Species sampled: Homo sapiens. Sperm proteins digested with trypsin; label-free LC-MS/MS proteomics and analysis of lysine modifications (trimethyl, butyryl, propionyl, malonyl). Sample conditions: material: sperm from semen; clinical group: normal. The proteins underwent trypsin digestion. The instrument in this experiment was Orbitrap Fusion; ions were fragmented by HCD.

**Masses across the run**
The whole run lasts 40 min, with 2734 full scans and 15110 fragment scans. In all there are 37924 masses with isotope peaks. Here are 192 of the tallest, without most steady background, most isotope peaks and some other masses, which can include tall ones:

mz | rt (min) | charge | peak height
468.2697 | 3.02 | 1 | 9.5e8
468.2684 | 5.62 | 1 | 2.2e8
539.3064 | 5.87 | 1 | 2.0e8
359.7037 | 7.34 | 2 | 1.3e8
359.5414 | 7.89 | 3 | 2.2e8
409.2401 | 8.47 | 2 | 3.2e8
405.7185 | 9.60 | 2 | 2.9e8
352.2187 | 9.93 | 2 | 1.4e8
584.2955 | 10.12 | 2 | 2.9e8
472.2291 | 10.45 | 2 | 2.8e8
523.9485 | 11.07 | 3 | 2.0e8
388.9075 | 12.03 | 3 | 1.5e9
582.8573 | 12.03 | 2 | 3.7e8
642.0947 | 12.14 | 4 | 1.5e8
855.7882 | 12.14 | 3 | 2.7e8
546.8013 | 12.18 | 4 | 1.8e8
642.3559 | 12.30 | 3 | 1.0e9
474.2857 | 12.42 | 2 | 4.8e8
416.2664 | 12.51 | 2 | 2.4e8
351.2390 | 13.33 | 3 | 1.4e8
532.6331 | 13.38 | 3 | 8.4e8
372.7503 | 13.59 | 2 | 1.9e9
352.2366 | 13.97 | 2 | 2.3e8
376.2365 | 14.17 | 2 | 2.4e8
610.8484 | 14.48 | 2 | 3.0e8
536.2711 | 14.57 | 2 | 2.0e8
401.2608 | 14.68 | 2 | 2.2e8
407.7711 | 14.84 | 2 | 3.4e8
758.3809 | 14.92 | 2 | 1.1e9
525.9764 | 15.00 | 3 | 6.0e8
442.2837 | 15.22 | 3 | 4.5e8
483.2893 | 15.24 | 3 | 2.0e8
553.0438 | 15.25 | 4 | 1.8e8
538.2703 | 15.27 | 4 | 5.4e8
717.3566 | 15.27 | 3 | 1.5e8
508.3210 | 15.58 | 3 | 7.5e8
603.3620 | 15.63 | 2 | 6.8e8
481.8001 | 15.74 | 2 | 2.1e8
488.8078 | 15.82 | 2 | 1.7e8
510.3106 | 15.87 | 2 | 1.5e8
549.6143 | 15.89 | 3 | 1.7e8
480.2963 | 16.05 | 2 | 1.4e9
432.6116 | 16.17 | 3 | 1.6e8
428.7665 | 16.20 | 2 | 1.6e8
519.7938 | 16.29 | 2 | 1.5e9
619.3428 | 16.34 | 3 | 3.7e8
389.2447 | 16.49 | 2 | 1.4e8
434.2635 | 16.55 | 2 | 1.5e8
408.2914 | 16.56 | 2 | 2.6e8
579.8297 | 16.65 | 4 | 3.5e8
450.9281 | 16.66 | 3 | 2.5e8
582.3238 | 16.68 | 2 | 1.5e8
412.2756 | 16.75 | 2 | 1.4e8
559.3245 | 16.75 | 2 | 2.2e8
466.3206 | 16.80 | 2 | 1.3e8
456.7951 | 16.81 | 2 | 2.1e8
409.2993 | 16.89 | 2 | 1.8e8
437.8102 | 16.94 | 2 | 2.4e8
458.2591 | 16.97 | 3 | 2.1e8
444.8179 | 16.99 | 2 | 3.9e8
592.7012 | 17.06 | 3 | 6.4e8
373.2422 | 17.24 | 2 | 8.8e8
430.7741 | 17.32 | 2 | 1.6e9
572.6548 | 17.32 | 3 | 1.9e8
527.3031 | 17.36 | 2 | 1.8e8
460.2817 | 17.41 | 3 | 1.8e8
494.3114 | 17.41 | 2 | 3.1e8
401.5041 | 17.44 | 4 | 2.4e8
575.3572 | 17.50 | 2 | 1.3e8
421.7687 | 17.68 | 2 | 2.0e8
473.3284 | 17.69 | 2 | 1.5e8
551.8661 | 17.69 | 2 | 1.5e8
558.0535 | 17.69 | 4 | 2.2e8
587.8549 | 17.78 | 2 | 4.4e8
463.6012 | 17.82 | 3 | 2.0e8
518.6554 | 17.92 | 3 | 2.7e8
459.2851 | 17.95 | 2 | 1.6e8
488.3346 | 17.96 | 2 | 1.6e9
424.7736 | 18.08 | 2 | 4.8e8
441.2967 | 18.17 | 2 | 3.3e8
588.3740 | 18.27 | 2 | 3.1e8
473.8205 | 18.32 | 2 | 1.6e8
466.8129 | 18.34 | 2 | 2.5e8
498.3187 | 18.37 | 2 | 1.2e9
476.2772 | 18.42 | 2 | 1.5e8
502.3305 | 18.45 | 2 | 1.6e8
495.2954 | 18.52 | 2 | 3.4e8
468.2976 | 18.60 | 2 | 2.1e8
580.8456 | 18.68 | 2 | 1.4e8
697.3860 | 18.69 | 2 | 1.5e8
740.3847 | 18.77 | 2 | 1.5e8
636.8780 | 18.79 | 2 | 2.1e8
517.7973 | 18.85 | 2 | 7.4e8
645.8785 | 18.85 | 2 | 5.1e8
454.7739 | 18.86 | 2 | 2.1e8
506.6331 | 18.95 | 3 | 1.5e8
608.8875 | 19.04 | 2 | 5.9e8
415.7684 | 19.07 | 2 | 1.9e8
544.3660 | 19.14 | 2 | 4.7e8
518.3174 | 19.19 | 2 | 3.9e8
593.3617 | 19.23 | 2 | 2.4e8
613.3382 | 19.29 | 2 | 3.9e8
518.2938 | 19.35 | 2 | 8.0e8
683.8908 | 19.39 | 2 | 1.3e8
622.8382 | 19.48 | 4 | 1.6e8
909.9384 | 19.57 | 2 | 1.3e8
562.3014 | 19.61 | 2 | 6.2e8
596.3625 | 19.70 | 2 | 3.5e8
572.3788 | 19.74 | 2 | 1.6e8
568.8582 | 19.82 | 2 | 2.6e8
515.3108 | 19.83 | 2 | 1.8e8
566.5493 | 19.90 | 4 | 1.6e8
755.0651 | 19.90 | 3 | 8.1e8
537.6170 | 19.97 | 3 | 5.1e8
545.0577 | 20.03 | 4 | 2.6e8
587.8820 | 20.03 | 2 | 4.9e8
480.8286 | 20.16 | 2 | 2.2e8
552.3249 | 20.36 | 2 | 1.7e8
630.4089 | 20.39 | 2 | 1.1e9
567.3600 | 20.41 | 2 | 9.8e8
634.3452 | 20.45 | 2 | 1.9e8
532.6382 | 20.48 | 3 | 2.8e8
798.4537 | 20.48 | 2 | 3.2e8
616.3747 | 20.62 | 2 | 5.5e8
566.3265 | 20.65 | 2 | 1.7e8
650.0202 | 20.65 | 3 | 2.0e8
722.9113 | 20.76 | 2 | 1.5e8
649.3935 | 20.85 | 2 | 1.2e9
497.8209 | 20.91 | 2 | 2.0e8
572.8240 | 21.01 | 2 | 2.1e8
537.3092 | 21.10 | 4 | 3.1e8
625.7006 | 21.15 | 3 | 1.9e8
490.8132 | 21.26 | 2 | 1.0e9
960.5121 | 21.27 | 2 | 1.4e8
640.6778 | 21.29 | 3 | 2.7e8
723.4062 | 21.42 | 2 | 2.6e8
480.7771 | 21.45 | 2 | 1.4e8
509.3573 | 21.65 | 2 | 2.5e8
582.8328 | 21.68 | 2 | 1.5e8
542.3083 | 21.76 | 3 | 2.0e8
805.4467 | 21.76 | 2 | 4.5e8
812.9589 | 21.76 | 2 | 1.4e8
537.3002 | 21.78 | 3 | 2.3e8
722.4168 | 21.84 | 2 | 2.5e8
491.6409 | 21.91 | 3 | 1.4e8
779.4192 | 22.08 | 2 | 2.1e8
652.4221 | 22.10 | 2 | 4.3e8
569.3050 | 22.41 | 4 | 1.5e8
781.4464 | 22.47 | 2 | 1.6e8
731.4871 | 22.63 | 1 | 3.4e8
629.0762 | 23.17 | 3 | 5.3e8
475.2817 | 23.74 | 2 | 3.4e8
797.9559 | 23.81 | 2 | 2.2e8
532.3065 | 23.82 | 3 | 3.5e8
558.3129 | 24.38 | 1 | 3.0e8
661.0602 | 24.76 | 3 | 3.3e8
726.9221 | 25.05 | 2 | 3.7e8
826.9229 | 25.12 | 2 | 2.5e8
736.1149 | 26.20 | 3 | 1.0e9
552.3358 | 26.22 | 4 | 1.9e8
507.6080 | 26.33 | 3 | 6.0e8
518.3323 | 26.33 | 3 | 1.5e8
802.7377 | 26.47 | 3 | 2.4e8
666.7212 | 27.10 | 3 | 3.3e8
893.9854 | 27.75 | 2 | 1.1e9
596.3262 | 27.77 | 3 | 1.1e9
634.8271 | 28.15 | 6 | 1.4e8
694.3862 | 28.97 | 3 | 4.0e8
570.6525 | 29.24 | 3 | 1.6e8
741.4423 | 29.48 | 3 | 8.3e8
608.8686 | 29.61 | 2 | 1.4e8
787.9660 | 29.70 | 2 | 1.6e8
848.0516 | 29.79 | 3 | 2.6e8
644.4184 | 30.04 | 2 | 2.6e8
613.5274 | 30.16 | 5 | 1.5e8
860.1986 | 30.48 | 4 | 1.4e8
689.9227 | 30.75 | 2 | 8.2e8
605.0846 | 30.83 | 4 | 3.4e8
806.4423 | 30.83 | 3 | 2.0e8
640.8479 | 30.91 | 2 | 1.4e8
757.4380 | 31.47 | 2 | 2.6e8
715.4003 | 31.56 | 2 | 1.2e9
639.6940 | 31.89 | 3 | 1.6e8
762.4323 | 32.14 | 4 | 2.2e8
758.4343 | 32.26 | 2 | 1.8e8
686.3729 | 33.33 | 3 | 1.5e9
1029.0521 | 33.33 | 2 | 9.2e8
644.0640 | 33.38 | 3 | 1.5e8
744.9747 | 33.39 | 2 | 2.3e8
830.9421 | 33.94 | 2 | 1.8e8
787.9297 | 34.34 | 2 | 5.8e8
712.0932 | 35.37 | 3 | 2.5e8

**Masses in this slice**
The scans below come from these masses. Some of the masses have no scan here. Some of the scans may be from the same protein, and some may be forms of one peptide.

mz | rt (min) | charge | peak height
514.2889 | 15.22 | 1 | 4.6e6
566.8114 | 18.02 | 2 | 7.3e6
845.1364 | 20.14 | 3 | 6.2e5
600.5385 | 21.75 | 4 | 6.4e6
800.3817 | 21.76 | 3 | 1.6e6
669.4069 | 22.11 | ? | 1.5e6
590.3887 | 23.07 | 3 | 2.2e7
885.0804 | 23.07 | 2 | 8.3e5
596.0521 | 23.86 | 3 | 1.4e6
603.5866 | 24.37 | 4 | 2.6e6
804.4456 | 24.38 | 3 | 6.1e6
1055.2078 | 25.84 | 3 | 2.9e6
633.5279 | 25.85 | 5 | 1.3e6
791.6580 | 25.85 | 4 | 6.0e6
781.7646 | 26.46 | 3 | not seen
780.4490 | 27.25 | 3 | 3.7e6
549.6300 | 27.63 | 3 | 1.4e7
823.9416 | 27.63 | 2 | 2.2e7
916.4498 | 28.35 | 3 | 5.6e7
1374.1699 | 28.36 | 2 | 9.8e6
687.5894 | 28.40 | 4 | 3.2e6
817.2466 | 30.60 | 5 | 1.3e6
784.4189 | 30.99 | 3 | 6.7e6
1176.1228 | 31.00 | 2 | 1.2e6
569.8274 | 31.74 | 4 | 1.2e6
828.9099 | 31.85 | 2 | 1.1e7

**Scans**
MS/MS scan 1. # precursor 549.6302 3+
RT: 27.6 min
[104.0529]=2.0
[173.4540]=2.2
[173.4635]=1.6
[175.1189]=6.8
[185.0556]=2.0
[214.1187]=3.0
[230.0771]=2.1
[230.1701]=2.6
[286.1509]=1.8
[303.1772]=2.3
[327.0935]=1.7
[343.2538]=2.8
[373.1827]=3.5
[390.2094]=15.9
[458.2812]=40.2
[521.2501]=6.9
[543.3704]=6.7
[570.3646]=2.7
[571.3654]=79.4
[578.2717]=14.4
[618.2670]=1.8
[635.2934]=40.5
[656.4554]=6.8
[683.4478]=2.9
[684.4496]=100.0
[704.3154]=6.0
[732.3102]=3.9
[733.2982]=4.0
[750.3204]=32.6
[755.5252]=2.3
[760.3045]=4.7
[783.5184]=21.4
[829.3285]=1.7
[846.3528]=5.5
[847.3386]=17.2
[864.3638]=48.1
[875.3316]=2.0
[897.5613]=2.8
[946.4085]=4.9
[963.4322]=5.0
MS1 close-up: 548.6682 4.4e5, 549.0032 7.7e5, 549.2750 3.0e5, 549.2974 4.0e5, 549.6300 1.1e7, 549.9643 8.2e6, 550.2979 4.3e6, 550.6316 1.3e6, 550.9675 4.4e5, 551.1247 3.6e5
Best match: (tmt)-IDILVNN(deam)GGMSQR
Chance of being right: 0.99
Source protein: Dehydrogenase/reductase SDR family member 7 (DHRS7, Q9Y394)
Ions assigned: 684.4496: b4, 571.3654: b3, 864.3638: y8, 635.2934: y6, 458.2812: b2, 750.3204: y7, 783.5184: b5, 847.3386: y8-NH3, 390.2094: y3, 578.2717: y5, 521.2501: y4, 656.4554: a4, 175.1189: y1, 543.3704: a3, 846.3528: y8-H2O, 963.4322: y9, 946.4085: y9-NH3, 733.2982: y7-NH3, 732.3102: y7-H2O, 373.1827: y3-NH3, 214.1187: internal VN, 343.2538: b1, 897.5613: b6, 230.1701: intact tag, 303.1772: y2, 755.5252: a5, 230.0771: internal NN(deam), 104.0529: imm. M, 286.1509: y2-NH3, 618.2670: y6-NH3

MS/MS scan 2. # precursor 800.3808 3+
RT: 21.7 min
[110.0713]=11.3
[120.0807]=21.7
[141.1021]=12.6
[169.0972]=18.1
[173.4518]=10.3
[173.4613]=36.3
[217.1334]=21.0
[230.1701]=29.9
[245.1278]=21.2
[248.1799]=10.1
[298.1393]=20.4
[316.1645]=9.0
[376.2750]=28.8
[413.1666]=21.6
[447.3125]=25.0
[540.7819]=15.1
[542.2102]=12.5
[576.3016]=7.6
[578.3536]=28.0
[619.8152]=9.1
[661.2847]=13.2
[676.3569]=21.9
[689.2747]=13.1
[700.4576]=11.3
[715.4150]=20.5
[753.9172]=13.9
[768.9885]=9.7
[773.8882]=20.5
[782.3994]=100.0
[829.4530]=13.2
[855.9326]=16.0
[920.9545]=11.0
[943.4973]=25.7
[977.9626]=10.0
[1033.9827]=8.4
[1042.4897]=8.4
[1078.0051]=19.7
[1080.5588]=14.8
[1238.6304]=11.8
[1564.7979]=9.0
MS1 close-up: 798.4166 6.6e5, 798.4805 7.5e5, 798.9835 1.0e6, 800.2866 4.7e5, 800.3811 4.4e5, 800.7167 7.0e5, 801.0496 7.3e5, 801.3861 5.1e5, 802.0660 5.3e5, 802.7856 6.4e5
Best match: FPAEDEFPDLSAHNNHMAK(tmt)
Chance of being right: 0.99
Source protein: Creatine kinase B-type (CKB, P12277)
Ions assigned: 782.3994: y12^2, 230.1701: intact tag, 376.2750: y1, 578.3536: y3, 943.4973: y6, 447.3125: y2, 676.3569: y10^2, 120.0807: imm. F, 413.1666: internal PAED, 245.1278: b2, 217.1334: a2, 773.8882: y12-NH3^2, 715.4150: y4, 298.1393: internal PAE, 1078.0051: y17^2, 169.0972: internal PA, 855.9326: y13^2, 540.7819: y7^2, 1080.5588: y7, 829.4530: y5, 661.2847: a6, 689.2747: b6, 141.1021: internal PA-CO, 542.2102: internal PAEDE, 1238.6304: y9, 110.0713: imm. H, 977.9626: y15^2, 619.8152: y9^2, 316.1645: b3, 1042.4897: y16^2, 1033.9827: y16-NH3^2, 576.3016: y8^2

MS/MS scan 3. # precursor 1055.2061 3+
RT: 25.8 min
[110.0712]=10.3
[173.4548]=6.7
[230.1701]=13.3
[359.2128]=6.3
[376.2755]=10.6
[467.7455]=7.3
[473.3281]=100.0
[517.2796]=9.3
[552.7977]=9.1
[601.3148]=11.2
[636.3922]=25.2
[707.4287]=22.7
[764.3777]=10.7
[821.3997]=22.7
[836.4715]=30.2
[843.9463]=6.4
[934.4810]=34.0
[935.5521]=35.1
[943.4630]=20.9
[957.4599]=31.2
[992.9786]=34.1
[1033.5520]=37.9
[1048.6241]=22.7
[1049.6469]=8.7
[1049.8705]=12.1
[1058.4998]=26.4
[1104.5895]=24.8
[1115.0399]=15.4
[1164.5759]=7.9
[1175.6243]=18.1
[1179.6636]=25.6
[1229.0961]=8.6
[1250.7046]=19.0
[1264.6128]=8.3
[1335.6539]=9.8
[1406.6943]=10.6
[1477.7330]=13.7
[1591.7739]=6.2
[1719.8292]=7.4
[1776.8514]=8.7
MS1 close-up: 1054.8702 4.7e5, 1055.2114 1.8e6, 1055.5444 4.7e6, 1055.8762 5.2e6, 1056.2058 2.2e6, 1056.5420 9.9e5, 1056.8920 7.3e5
Best match: (tmt)-EGGQYGLVAAC(cam)AAGGQGHAMIVEAYPK(tmt)
Chance of being right: 0.99
Source protein: Trifunctional enzyme subunit beta, mitochondrial (HADHB, P55084)
Ions assigned: 473.3281: y2, 1033.5520: b8, 992.9786: b19^2, 934.4810: b7, 957.4599: b18^2, 836.4715: y5, 1058.4998: b20^2, 1179.6636: y8, 636.3922: y3, 1104.5895: b9, 707.4287: y4, 821.3997: b6, 1048.6241: y7, 1250.7046: y9, 1175.6243: b10, 1115.0399: b21^2, 1477.7330: b13, 230.1701: intact tag, 601.3148: b4, 764.3777: b5, 1406.6943: b12, 376.2755: y1, 110.0712: imm. H, 1335.6539: b11, 1776.8514: b17, 1229.0961: b23^2, 1264.6128: b24^2, 1164.5759: b22^2, 1719.8292: b16, 843.9463: y14^2, 359.2128: b1, 1591.7739: b15

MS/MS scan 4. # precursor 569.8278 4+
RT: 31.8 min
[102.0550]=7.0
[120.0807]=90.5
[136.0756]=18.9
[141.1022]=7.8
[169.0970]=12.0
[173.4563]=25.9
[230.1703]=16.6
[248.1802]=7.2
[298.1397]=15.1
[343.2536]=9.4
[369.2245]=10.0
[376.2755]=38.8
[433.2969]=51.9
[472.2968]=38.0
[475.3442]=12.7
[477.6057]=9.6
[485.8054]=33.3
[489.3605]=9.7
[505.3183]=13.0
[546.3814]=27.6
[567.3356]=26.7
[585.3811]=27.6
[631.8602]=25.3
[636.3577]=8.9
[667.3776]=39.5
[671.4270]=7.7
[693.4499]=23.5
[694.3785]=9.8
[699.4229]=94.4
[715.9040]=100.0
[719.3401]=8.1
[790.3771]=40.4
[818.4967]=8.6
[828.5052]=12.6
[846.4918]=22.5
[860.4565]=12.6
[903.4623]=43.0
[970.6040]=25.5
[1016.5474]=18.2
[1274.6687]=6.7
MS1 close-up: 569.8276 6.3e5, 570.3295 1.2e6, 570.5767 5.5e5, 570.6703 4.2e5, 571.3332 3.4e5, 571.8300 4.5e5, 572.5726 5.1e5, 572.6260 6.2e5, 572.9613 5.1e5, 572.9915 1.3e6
Best match: (tmt)-IEINFPAEYPFK(tmt)PPR
Chance of being right: 0.99
Source protein: Ubiquitin-conjugating enzyme E2 L5 (UBE2L5, A0A1B0GUS4)
Ions assigned: 715.9040: y10^2, 699.4229: b4, 120.0807: imm. F, 667.3776: y9^2, 472.2968: b2, 485.8054: y6^2, 585.3811: b3, 567.3356: y7^2, 970.6040: y6, 631.8602: y8^2, 846.4918: b5, 136.0756: imm. Y, 230.1703: intact tag, 298.1397: internal PAE, 169.0970: internal PA, 369.2245: y3, 477.6057: y10^3, 343.2536: b1, 818.4967: a5, 141.1022: internal PA-CO, 671.4270: a4, 102.0550: imm. E
Probable second peptide in the scan: (tmt)-DTDTGALLFIGK(tmt), 3+, precursor 570.33. Ions: 376.2755: y1, 433.2969: y2, 546.3814: y3, 693.4499: y4, 719.3401: b5, 790.3771: b6, 903.4623: b7, 1016.5474: b8

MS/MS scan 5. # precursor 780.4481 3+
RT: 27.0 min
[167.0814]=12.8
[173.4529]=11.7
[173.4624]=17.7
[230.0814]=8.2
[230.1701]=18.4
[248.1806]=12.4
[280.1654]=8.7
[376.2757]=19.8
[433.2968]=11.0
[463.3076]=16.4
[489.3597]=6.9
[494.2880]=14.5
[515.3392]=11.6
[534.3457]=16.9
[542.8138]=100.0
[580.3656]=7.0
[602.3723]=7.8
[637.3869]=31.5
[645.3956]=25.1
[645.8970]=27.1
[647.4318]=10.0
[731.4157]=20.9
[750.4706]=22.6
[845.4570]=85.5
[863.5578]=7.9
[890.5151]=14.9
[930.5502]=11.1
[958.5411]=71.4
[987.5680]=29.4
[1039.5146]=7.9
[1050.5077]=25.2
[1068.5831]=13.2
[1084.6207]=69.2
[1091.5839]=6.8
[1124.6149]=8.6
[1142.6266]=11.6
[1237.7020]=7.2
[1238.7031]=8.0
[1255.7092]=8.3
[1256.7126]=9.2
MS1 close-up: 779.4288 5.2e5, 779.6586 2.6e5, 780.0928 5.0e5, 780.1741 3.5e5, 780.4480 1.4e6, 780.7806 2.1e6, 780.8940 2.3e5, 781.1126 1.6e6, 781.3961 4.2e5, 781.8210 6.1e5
Best match: (tmt)-TLASENIPSLPPGGELASK(tmt)
Chance of being right: 0.99
Source protein: Protein phosphatase 1A (PPM1A, P35813)
Ions assigned: 542.8138: y9^2, 845.4570: b6, 958.5411: b7, 1084.6207: y9, 987.5680: y8, 731.4157: b5, 376.2757: y1, 230.1701: intact tag, 534.3457: y3, 463.3076: y2, 890.5151: y7, 494.2880: y8^2, 515.3392: b3, 1142.6266: b9, 930.5502: a7, 647.4318: y4, 1256.7126: b10+i, 1124.6149: b9-H2O, 1255.7092: b10, 1238.7031: b10-H2O+i, 602.3723: b4, 1237.7020: b10-H2O

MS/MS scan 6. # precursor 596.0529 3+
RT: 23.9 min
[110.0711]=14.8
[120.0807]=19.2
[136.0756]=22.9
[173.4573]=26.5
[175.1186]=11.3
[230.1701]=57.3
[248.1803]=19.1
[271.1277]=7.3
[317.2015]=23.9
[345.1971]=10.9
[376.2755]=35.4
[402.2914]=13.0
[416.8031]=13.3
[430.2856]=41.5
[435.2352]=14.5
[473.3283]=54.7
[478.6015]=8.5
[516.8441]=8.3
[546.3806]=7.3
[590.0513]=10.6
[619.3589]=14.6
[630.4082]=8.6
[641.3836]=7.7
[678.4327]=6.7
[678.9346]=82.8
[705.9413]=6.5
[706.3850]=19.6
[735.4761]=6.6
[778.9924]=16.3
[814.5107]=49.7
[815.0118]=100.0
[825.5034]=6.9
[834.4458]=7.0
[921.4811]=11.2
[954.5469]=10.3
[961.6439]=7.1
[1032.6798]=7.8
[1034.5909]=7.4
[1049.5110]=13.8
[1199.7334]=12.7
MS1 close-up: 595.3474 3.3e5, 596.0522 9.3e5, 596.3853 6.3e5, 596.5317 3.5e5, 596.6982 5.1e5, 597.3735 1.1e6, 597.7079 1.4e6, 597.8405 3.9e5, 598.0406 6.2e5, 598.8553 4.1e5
Best match: (tmt)-SIPNLAEVK(tmt)K(tmt)
Chance of being right: 0.99
Source protein: Protein deacetylase HDAC6 (HDAC6, Q9UBN7)
Ions assigned: 678.9346: y8^2, 230.1701: intact tag, 430.2856: b2, 376.2755: y1, 317.2015: b1, 416.8031: y3^2, 402.2914: a2, 590.0513: prec-H2O^3, 954.5469: b7, 630.4082: y7^2, 516.8441: y5^2, 1032.6798: y5, 641.3836: b4, 961.6439: y4, 825.5034: b6, 735.4761: y9^2, 705.9413: b9^2

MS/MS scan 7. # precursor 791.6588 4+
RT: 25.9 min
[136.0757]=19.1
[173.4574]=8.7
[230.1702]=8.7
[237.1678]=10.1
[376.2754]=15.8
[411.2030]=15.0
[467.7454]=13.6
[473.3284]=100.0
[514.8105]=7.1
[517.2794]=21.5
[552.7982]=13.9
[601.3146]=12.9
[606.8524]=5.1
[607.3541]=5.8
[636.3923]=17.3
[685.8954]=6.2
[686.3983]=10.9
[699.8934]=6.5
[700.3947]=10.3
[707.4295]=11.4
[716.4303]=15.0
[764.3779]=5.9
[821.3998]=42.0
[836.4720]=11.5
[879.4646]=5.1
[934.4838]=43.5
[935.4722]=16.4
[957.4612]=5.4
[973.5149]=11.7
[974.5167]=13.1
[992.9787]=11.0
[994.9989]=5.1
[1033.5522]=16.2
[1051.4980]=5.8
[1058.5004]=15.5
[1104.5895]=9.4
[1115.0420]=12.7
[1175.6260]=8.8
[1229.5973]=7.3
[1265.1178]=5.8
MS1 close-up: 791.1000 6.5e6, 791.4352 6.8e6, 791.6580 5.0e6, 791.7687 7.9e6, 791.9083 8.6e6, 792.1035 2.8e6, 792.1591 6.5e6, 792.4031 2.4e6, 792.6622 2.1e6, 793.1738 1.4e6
Same neutral mass as scan 3, at another charge and at about the same time. Recurring here: scan 3's b19^2, b20^2, b21^2, y1, y2, y3, y4 and y5.
Best match: (tmt)-EGGQYGLVAAC(cam)AAGGQGHAMIVEAYPK(tmt)
Chance of being right: 0.99
Source protein: Trifunctional enzyme subunit beta, mitochondrial (HADHB, P55084)
Ions assigned: 473.3284: y2, 934.4838: b7, 821.3998: b6, 136.0757: imm. Y, 636.3923: y3, 1033.5522: b8, 376.2754: y1, 1058.5004: b20^2, 601.3146: b4, 1115.0420: b21^2, 836.4720: y5, 707.4295: y4, 992.9787: b19^2, 237.1678: y2^2, 1104.5895: b9, 1175.6260: b10, 230.1702: intact tag, 764.3779: b5, 957.4612: b18^2, 879.4646: y15^2, 994.9989: y17^2

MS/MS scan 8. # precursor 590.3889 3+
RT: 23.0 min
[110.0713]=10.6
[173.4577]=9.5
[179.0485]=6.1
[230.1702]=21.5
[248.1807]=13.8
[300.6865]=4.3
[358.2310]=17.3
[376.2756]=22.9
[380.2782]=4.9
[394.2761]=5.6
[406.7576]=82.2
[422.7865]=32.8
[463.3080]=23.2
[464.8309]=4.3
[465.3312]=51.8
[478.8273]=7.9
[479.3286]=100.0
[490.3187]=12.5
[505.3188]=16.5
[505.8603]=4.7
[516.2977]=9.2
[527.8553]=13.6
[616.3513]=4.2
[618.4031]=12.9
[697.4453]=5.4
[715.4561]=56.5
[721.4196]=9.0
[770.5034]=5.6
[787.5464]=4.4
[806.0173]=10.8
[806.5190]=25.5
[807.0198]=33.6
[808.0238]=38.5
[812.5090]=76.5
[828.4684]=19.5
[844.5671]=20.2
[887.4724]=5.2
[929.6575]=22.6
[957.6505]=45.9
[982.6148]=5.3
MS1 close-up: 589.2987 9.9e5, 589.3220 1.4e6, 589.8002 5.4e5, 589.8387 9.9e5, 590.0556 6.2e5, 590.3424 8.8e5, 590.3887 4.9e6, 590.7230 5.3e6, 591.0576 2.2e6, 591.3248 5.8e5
Best match: (tmt)-TK(tmt)VGLPPLEK(tmt)
Chance of being right: 0.99
Source protein: Trifunctional enzyme subunit beta, mitochondrial (HADHB, P55084)
Ions assigned: 479.3286: b5^2, 406.7576: y5^2, 812.5090: y5, 715.4561: y4, 957.6505: b5, 422.7865: b4^2, 376.2756: y1, 929.6575: a5, 230.1702: intact tag, 844.5671: b4, 358.2310: y4^2, 505.3188: y2, 527.8553: b6^2, 618.4031: y3, 394.2761: b3^2, 697.4453: b9^2, 982.6148: y7, 787.5464: b3

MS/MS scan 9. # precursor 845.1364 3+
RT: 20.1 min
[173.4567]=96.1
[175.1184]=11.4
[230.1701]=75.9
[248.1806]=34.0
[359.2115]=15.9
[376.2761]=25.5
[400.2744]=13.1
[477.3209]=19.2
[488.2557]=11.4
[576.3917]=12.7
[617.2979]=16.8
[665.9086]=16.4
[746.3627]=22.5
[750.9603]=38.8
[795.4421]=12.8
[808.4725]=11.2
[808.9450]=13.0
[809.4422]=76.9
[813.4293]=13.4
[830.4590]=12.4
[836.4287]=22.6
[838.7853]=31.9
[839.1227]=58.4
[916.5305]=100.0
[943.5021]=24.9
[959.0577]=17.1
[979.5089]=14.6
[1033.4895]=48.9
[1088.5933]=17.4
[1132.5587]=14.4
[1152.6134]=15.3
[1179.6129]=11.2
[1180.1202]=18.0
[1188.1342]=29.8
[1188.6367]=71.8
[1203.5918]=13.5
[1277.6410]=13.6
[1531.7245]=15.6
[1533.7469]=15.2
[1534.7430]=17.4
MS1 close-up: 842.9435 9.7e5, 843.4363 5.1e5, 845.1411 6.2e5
Best match: (tmt)-EEETSIDVAGK(tmt)PNEVTK(tmt)
Chance of being right: 0.99
Source protein: Monocarboxylate transporter 1 (SLC16A1, P53985)
Ions assigned: 916.5305: y6, 809.4422: b11^2, 230.1701: intact tag, 1033.4895: b7, 750.9603: y10^2, 376.2761: y1, 477.3209: y2, 959.0577: y14^2, 617.2979: b3, 665.9086: y8^2, 359.2115: b1, 979.5089: b14^2, 1132.5587: b8, 1203.5918: b9, 576.3917: y3, 488.2557: b2, 808.4725: y11^2

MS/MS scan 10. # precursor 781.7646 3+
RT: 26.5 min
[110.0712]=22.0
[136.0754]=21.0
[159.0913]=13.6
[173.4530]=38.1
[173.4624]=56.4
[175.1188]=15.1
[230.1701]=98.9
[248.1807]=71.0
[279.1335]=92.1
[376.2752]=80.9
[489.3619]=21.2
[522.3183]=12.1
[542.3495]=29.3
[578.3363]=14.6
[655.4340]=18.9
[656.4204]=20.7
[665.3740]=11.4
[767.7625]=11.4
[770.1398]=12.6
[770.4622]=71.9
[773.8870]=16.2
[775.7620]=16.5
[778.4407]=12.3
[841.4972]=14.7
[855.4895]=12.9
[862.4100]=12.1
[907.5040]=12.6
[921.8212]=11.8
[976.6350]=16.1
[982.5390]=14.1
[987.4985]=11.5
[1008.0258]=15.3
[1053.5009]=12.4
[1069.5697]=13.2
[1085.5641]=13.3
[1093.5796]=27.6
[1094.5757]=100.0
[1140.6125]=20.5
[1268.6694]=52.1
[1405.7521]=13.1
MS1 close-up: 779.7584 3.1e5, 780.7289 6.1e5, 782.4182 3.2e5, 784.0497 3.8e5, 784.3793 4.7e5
Best match: unassigned

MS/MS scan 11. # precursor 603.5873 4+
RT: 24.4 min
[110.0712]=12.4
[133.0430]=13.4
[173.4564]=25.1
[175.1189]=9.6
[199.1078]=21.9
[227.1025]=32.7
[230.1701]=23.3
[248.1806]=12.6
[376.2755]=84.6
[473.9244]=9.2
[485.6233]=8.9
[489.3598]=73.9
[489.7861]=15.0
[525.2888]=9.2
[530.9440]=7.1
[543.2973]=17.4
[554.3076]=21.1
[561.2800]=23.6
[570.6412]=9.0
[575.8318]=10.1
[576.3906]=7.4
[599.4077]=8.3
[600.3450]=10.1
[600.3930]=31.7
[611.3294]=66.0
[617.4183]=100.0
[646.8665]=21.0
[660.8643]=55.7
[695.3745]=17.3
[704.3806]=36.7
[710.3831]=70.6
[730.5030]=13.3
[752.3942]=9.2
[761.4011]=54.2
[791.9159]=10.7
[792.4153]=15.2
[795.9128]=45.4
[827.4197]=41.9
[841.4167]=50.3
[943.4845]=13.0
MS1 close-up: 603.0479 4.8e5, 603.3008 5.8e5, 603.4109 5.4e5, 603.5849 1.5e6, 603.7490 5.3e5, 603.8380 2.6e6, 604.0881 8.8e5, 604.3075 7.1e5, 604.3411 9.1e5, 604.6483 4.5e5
Best match: (tmt)-FDEK(tmt)ENVSNC(cam)IQLK(tmt)
Chance of being right: 0.99
Source protein: Malignant T-cell-amplified sequence 1 (MCTS1, Q9ULC4)
Ions assigned: 617.4183: y3, 376.2755: y1, 489.3598: y2, 611.3294: b6^2, 660.8643: b7^2, 761.4011: b9^2, 841.4167: b10^2, 704.3806: b8^2, 600.3930: y3-NH3, 230.1701: intact tag, 554.3076: b5^2, 695.3745: b8-H2O^2, 489.7861: b4^2, 133.0430: imm. C(cam), 730.5030: y4, 752.3942: b9-H2O^2, 599.4077: y3-H2O

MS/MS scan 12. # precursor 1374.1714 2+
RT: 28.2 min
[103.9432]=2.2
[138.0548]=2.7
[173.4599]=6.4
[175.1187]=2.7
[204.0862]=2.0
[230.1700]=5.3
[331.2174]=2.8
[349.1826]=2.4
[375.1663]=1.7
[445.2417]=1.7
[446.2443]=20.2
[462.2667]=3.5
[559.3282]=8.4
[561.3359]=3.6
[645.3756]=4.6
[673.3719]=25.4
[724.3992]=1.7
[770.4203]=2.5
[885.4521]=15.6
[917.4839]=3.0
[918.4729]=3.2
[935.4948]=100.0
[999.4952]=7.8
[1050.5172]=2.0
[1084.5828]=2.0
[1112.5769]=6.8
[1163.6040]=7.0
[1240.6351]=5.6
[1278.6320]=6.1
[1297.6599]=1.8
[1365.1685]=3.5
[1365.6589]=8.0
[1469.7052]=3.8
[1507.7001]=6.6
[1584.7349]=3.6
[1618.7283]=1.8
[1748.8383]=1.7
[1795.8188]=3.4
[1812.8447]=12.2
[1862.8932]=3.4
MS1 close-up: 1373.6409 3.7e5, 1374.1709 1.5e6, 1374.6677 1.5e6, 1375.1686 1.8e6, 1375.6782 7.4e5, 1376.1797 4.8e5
Best match: (tmt)-TDLNPDNLQGGDDLDPNYVLSSR
Chance of being right: 0.99
Source protein: Creatine kinase B-type (CKB, P12277)
Ions assigned: 935.4948: y8, 673.3719: b4, 446.2443: b2, 885.4521: b6, 1812.8447: b15, 559.3282: b3, 1365.6589: prec-NH3^2, 999.4952: b7, 1163.6040: y10, 1112.5769: b8, 1507.7001: y14, 1278.6320: y11, 1240.6351: b9, 230.1700: intact tag, 645.3756: a4, 1469.7052: b12, 1584.7349: b13, 561.3359: y5, 462.2667: y4, 1365.1685: prec-H2O^2, 1795.8188: b15-NH3, 1862.8932: y17, 918.4729: y8-NH3, 917.4839: y8-H2O, 331.2174: b1, 175.1187: y1, 770.4203: b5, 349.1826: y3, 1084.5828: a8, 1050.5172: y9, 1618.7283: y15-NH3, 1297.6599: b10, 375.1663: internal PNY, 445.2417: y4-NH3, 1748.8383: y16, 724.3992: y6

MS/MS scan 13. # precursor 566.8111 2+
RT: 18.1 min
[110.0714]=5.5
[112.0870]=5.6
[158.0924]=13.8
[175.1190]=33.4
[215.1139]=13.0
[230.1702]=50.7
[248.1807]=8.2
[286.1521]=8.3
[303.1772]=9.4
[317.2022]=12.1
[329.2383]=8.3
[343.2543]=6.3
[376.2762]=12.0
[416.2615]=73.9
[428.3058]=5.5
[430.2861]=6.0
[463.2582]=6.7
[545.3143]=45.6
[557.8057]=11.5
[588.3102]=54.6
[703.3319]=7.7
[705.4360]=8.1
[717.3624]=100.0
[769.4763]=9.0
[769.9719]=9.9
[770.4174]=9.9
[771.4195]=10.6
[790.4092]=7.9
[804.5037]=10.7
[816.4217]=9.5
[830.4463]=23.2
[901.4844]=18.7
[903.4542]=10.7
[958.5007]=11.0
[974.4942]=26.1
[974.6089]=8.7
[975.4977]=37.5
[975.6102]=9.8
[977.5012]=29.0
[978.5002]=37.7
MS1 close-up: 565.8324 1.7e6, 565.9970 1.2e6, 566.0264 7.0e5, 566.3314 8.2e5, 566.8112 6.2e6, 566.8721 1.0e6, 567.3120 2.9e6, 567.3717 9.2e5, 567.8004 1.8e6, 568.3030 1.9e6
Best match: (tmt)-SLDGDLAGR
Chance of being right: 0.99
Source protein: Creatine kinase B-type (CKB, P12277)
Ions assigned: 717.3624: b5, 416.2615: y4, 588.3102: y6, 230.1702: intact tag, 545.3143: b3, 175.1190: y1, 830.4463: b6, 901.4844: b7, 158.0924: y1-NH3, 215.1139: y2-NH3, 317.2022: b1, 557.8057: prec-H2O^2, 958.5007: b8, 816.4217: y8, 303.1772: y3, 286.1521: y3-NH3, 703.3319: y7, 430.2861: b2, 112.0870: imm. R-NH3

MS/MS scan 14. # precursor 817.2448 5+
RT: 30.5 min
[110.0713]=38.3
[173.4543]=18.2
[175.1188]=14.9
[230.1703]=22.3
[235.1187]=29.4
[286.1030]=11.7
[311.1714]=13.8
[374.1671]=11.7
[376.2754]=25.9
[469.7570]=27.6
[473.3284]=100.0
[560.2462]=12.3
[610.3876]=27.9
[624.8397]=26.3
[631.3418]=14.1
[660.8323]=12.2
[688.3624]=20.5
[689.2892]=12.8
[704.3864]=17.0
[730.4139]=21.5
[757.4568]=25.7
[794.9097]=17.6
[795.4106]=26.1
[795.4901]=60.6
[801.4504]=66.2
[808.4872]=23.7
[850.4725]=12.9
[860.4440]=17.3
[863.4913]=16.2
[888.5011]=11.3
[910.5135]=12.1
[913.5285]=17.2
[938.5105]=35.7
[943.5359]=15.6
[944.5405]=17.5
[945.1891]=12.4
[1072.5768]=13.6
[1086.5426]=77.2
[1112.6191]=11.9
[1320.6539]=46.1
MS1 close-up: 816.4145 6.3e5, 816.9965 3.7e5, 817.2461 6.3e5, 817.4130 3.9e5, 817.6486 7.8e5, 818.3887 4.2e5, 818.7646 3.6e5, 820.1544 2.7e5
Best match: unassigned

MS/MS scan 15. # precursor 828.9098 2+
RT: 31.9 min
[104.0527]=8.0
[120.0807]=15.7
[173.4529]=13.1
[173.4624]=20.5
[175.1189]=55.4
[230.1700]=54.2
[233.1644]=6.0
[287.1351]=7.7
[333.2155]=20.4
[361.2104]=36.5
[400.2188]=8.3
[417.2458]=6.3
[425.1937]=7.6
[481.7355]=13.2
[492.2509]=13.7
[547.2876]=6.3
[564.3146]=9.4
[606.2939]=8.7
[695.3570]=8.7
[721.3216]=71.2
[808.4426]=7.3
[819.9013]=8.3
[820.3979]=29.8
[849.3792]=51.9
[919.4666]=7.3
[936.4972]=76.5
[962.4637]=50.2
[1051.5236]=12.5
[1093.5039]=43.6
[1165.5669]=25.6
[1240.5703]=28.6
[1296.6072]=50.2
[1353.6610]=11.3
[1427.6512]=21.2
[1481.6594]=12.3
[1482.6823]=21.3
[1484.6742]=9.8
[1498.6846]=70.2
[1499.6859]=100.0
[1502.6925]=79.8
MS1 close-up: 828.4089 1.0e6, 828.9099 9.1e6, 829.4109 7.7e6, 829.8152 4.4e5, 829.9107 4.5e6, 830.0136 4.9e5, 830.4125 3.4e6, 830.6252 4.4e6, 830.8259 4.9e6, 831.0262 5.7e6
Best match: (tmt)-MMNDQLMFLER
Chance of being right: 0.99
Source protein: Putative N-acetylated-alpha-linked acidic dipeptidase (FOLH1B, Q9HBA9) (or a close relative)
Ions assigned: 936.4972: y7, 721.3216: b4, 175.1189: y1, 230.1700: intact tag, 849.3792: b5, 962.4637: b6, 1296.6072: y10, 1093.5039: b7, 361.2104: b1, 820.3979: prec-NH3^2, 1240.5703: b8, 1165.5669: y9, 333.2155: a1, 120.0807: imm. F, 492.2509: b2, 1051.5236: y8, 1353.6610: b9, 564.3146: y4, 695.3570: y5, 606.2939: b3, 400.2188: y3-NH3, 819.9013: prec-H2O^2, 104.0527: imm. M, 287.1351: y2-NH3, 919.4666: y7-NH3, 808.4426: y6, 547.2876: y4-NH3, 417.2458: y3

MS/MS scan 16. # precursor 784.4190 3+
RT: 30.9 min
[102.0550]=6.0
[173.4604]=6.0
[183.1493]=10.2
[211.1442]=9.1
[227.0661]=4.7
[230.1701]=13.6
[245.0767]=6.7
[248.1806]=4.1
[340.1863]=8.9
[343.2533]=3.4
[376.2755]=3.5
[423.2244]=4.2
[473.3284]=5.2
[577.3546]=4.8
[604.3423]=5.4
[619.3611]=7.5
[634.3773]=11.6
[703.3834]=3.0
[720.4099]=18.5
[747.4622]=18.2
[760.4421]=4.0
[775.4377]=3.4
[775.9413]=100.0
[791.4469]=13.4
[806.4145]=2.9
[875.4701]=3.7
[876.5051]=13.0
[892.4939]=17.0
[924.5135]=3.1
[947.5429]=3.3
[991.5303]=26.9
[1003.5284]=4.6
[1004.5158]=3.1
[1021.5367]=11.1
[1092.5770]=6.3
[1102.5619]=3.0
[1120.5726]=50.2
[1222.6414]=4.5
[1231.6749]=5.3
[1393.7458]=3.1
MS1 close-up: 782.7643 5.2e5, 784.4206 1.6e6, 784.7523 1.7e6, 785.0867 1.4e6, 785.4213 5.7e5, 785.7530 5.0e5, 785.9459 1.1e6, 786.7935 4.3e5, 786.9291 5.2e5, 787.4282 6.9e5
Best match: (tmt)-LSFGLEDEPLETATK(tmt)EN
Chance of being right: 0.99
Source protein: Erlin-2 (ERLIN2, O94905)
Ions assigned: 1120.5726: b8, 991.5303: b7, 720.4099: y4, 747.4622: b5, 892.4939: y6, 230.1701: intact tag, 791.4469: y5, 876.5051: b6, 634.3773: b4, 1021.5367: y7, 183.1493: internal PL-CO, 211.1442: internal PL, 340.1863: internal EPL, 619.3611: y3, 245.0767: y2-NH3, 1092.5770: a8, 102.0550: imm. E, 1231.6749: y9, 577.3546: b3, 1003.5284: y7-H2O, 875.4701: y6-NH3, 343.2533: b1, 1004.5158: y7-NH3, 1102.5619: b8-H2O, 703.3834: y4-NH3

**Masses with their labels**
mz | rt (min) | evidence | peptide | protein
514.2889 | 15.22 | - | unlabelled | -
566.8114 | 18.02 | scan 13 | (tmt)-SLDGDLAGR | CKB
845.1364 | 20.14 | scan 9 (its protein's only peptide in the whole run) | (tmt)-EEETSIDVAGK(tmt)PNEVTK(tmt) | SLC16A1 (rests on one peptide)
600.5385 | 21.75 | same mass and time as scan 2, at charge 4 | FPAEDEFPDLSAHNNHMAK(tmt) | CKB
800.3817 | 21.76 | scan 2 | FPAEDEFPDLSAHNNHMAK(tmt) | CKB
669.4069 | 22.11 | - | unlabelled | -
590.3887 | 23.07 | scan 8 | (tmt)-TK(tmt)VGLPPLEK(tmt) | HADHB
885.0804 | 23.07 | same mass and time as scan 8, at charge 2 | (tmt)-TK(tmt)VGLPPLEK(tmt) | HADHB
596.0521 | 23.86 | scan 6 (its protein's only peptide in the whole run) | (tmt)-SIPNLAEVK(tmt)K(tmt) | HDAC6 (rests on one peptide)
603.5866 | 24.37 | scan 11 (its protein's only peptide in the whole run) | (tmt)-FDEK(tmt)ENVSNC(cam)IQLK(tmt) | MCTS1 (rests on one peptide)
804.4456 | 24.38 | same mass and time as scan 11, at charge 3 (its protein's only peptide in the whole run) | (tmt)-FDEK(tmt)ENVSNC(cam)IQLK(tmt) | MCTS1 (rests on one peptide)
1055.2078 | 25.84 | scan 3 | (tmt)-EGGQYGLVAAC(cam)AAGGQGHAMIVEAYPK(tmt) | HADHB
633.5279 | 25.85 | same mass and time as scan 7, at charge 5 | (tmt)-EGGQYGLVAAC(cam)AAGGQGHAMIVEAYPK(tmt) | HADHB
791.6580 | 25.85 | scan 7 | (tmt)-EGGQYGLVAAC(cam)AAGGQGHAMIVEAYPK(tmt) | HADHB
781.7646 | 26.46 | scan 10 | unlabelled | -
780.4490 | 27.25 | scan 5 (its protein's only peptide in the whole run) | (tmt)-TLASENIPSLPPGGELASK(tmt) | PPM1A (rests on one peptide)
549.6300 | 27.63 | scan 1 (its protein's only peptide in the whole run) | (tmt)-IDILVNN(deam)GGMSQR | DHRS7 (rests on one peptide)
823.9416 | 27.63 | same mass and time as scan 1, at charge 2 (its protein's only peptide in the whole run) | (tmt)-IDILVNN(deam)GGMSQR | DHRS7 (rests on one peptide)
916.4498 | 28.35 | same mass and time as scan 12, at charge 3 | (tmt)-TDLNPDNLQGGDDLDPNYVLSSR | CKB
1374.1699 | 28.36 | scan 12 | (tmt)-TDLNPDNLQGGDDLDPNYVLSSR | CKB
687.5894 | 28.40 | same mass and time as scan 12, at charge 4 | (tmt)-TDLNPDNLQGGDDLDPNYVLSSR | CKB
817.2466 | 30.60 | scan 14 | unlabelled | -
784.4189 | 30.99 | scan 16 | (tmt)-LSFGLEDEPLETATK(tmt)EN | ERLIN2
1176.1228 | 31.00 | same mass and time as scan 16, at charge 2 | (tmt)-LSFGLEDEPLETATK(tmt)EN | ERLIN2
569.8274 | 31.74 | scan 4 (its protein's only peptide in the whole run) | (tmt)-IEINFPAEYPFK(tmt)PPR | UBE2L5 (rests on one peptide)
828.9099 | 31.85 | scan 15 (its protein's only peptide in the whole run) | (tmt)-MMNDQLMFLER | FOLH1B (or a close relative) (rests on one peptide)

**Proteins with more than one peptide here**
- Scans 2, 12 and 13: 3 peptides of Creatine kinase B-type (CKB, P12277). These scans cover residues 14-32, 108-130 and 164-172 of its 381 residues.
- Scans 3, 7 and 8: 2 peptides of Trifunctional enzyme subunit beta, mitochondrial (HADHB, P55084). These scans cover residues 407-416 and 448-474 of its 474 residues.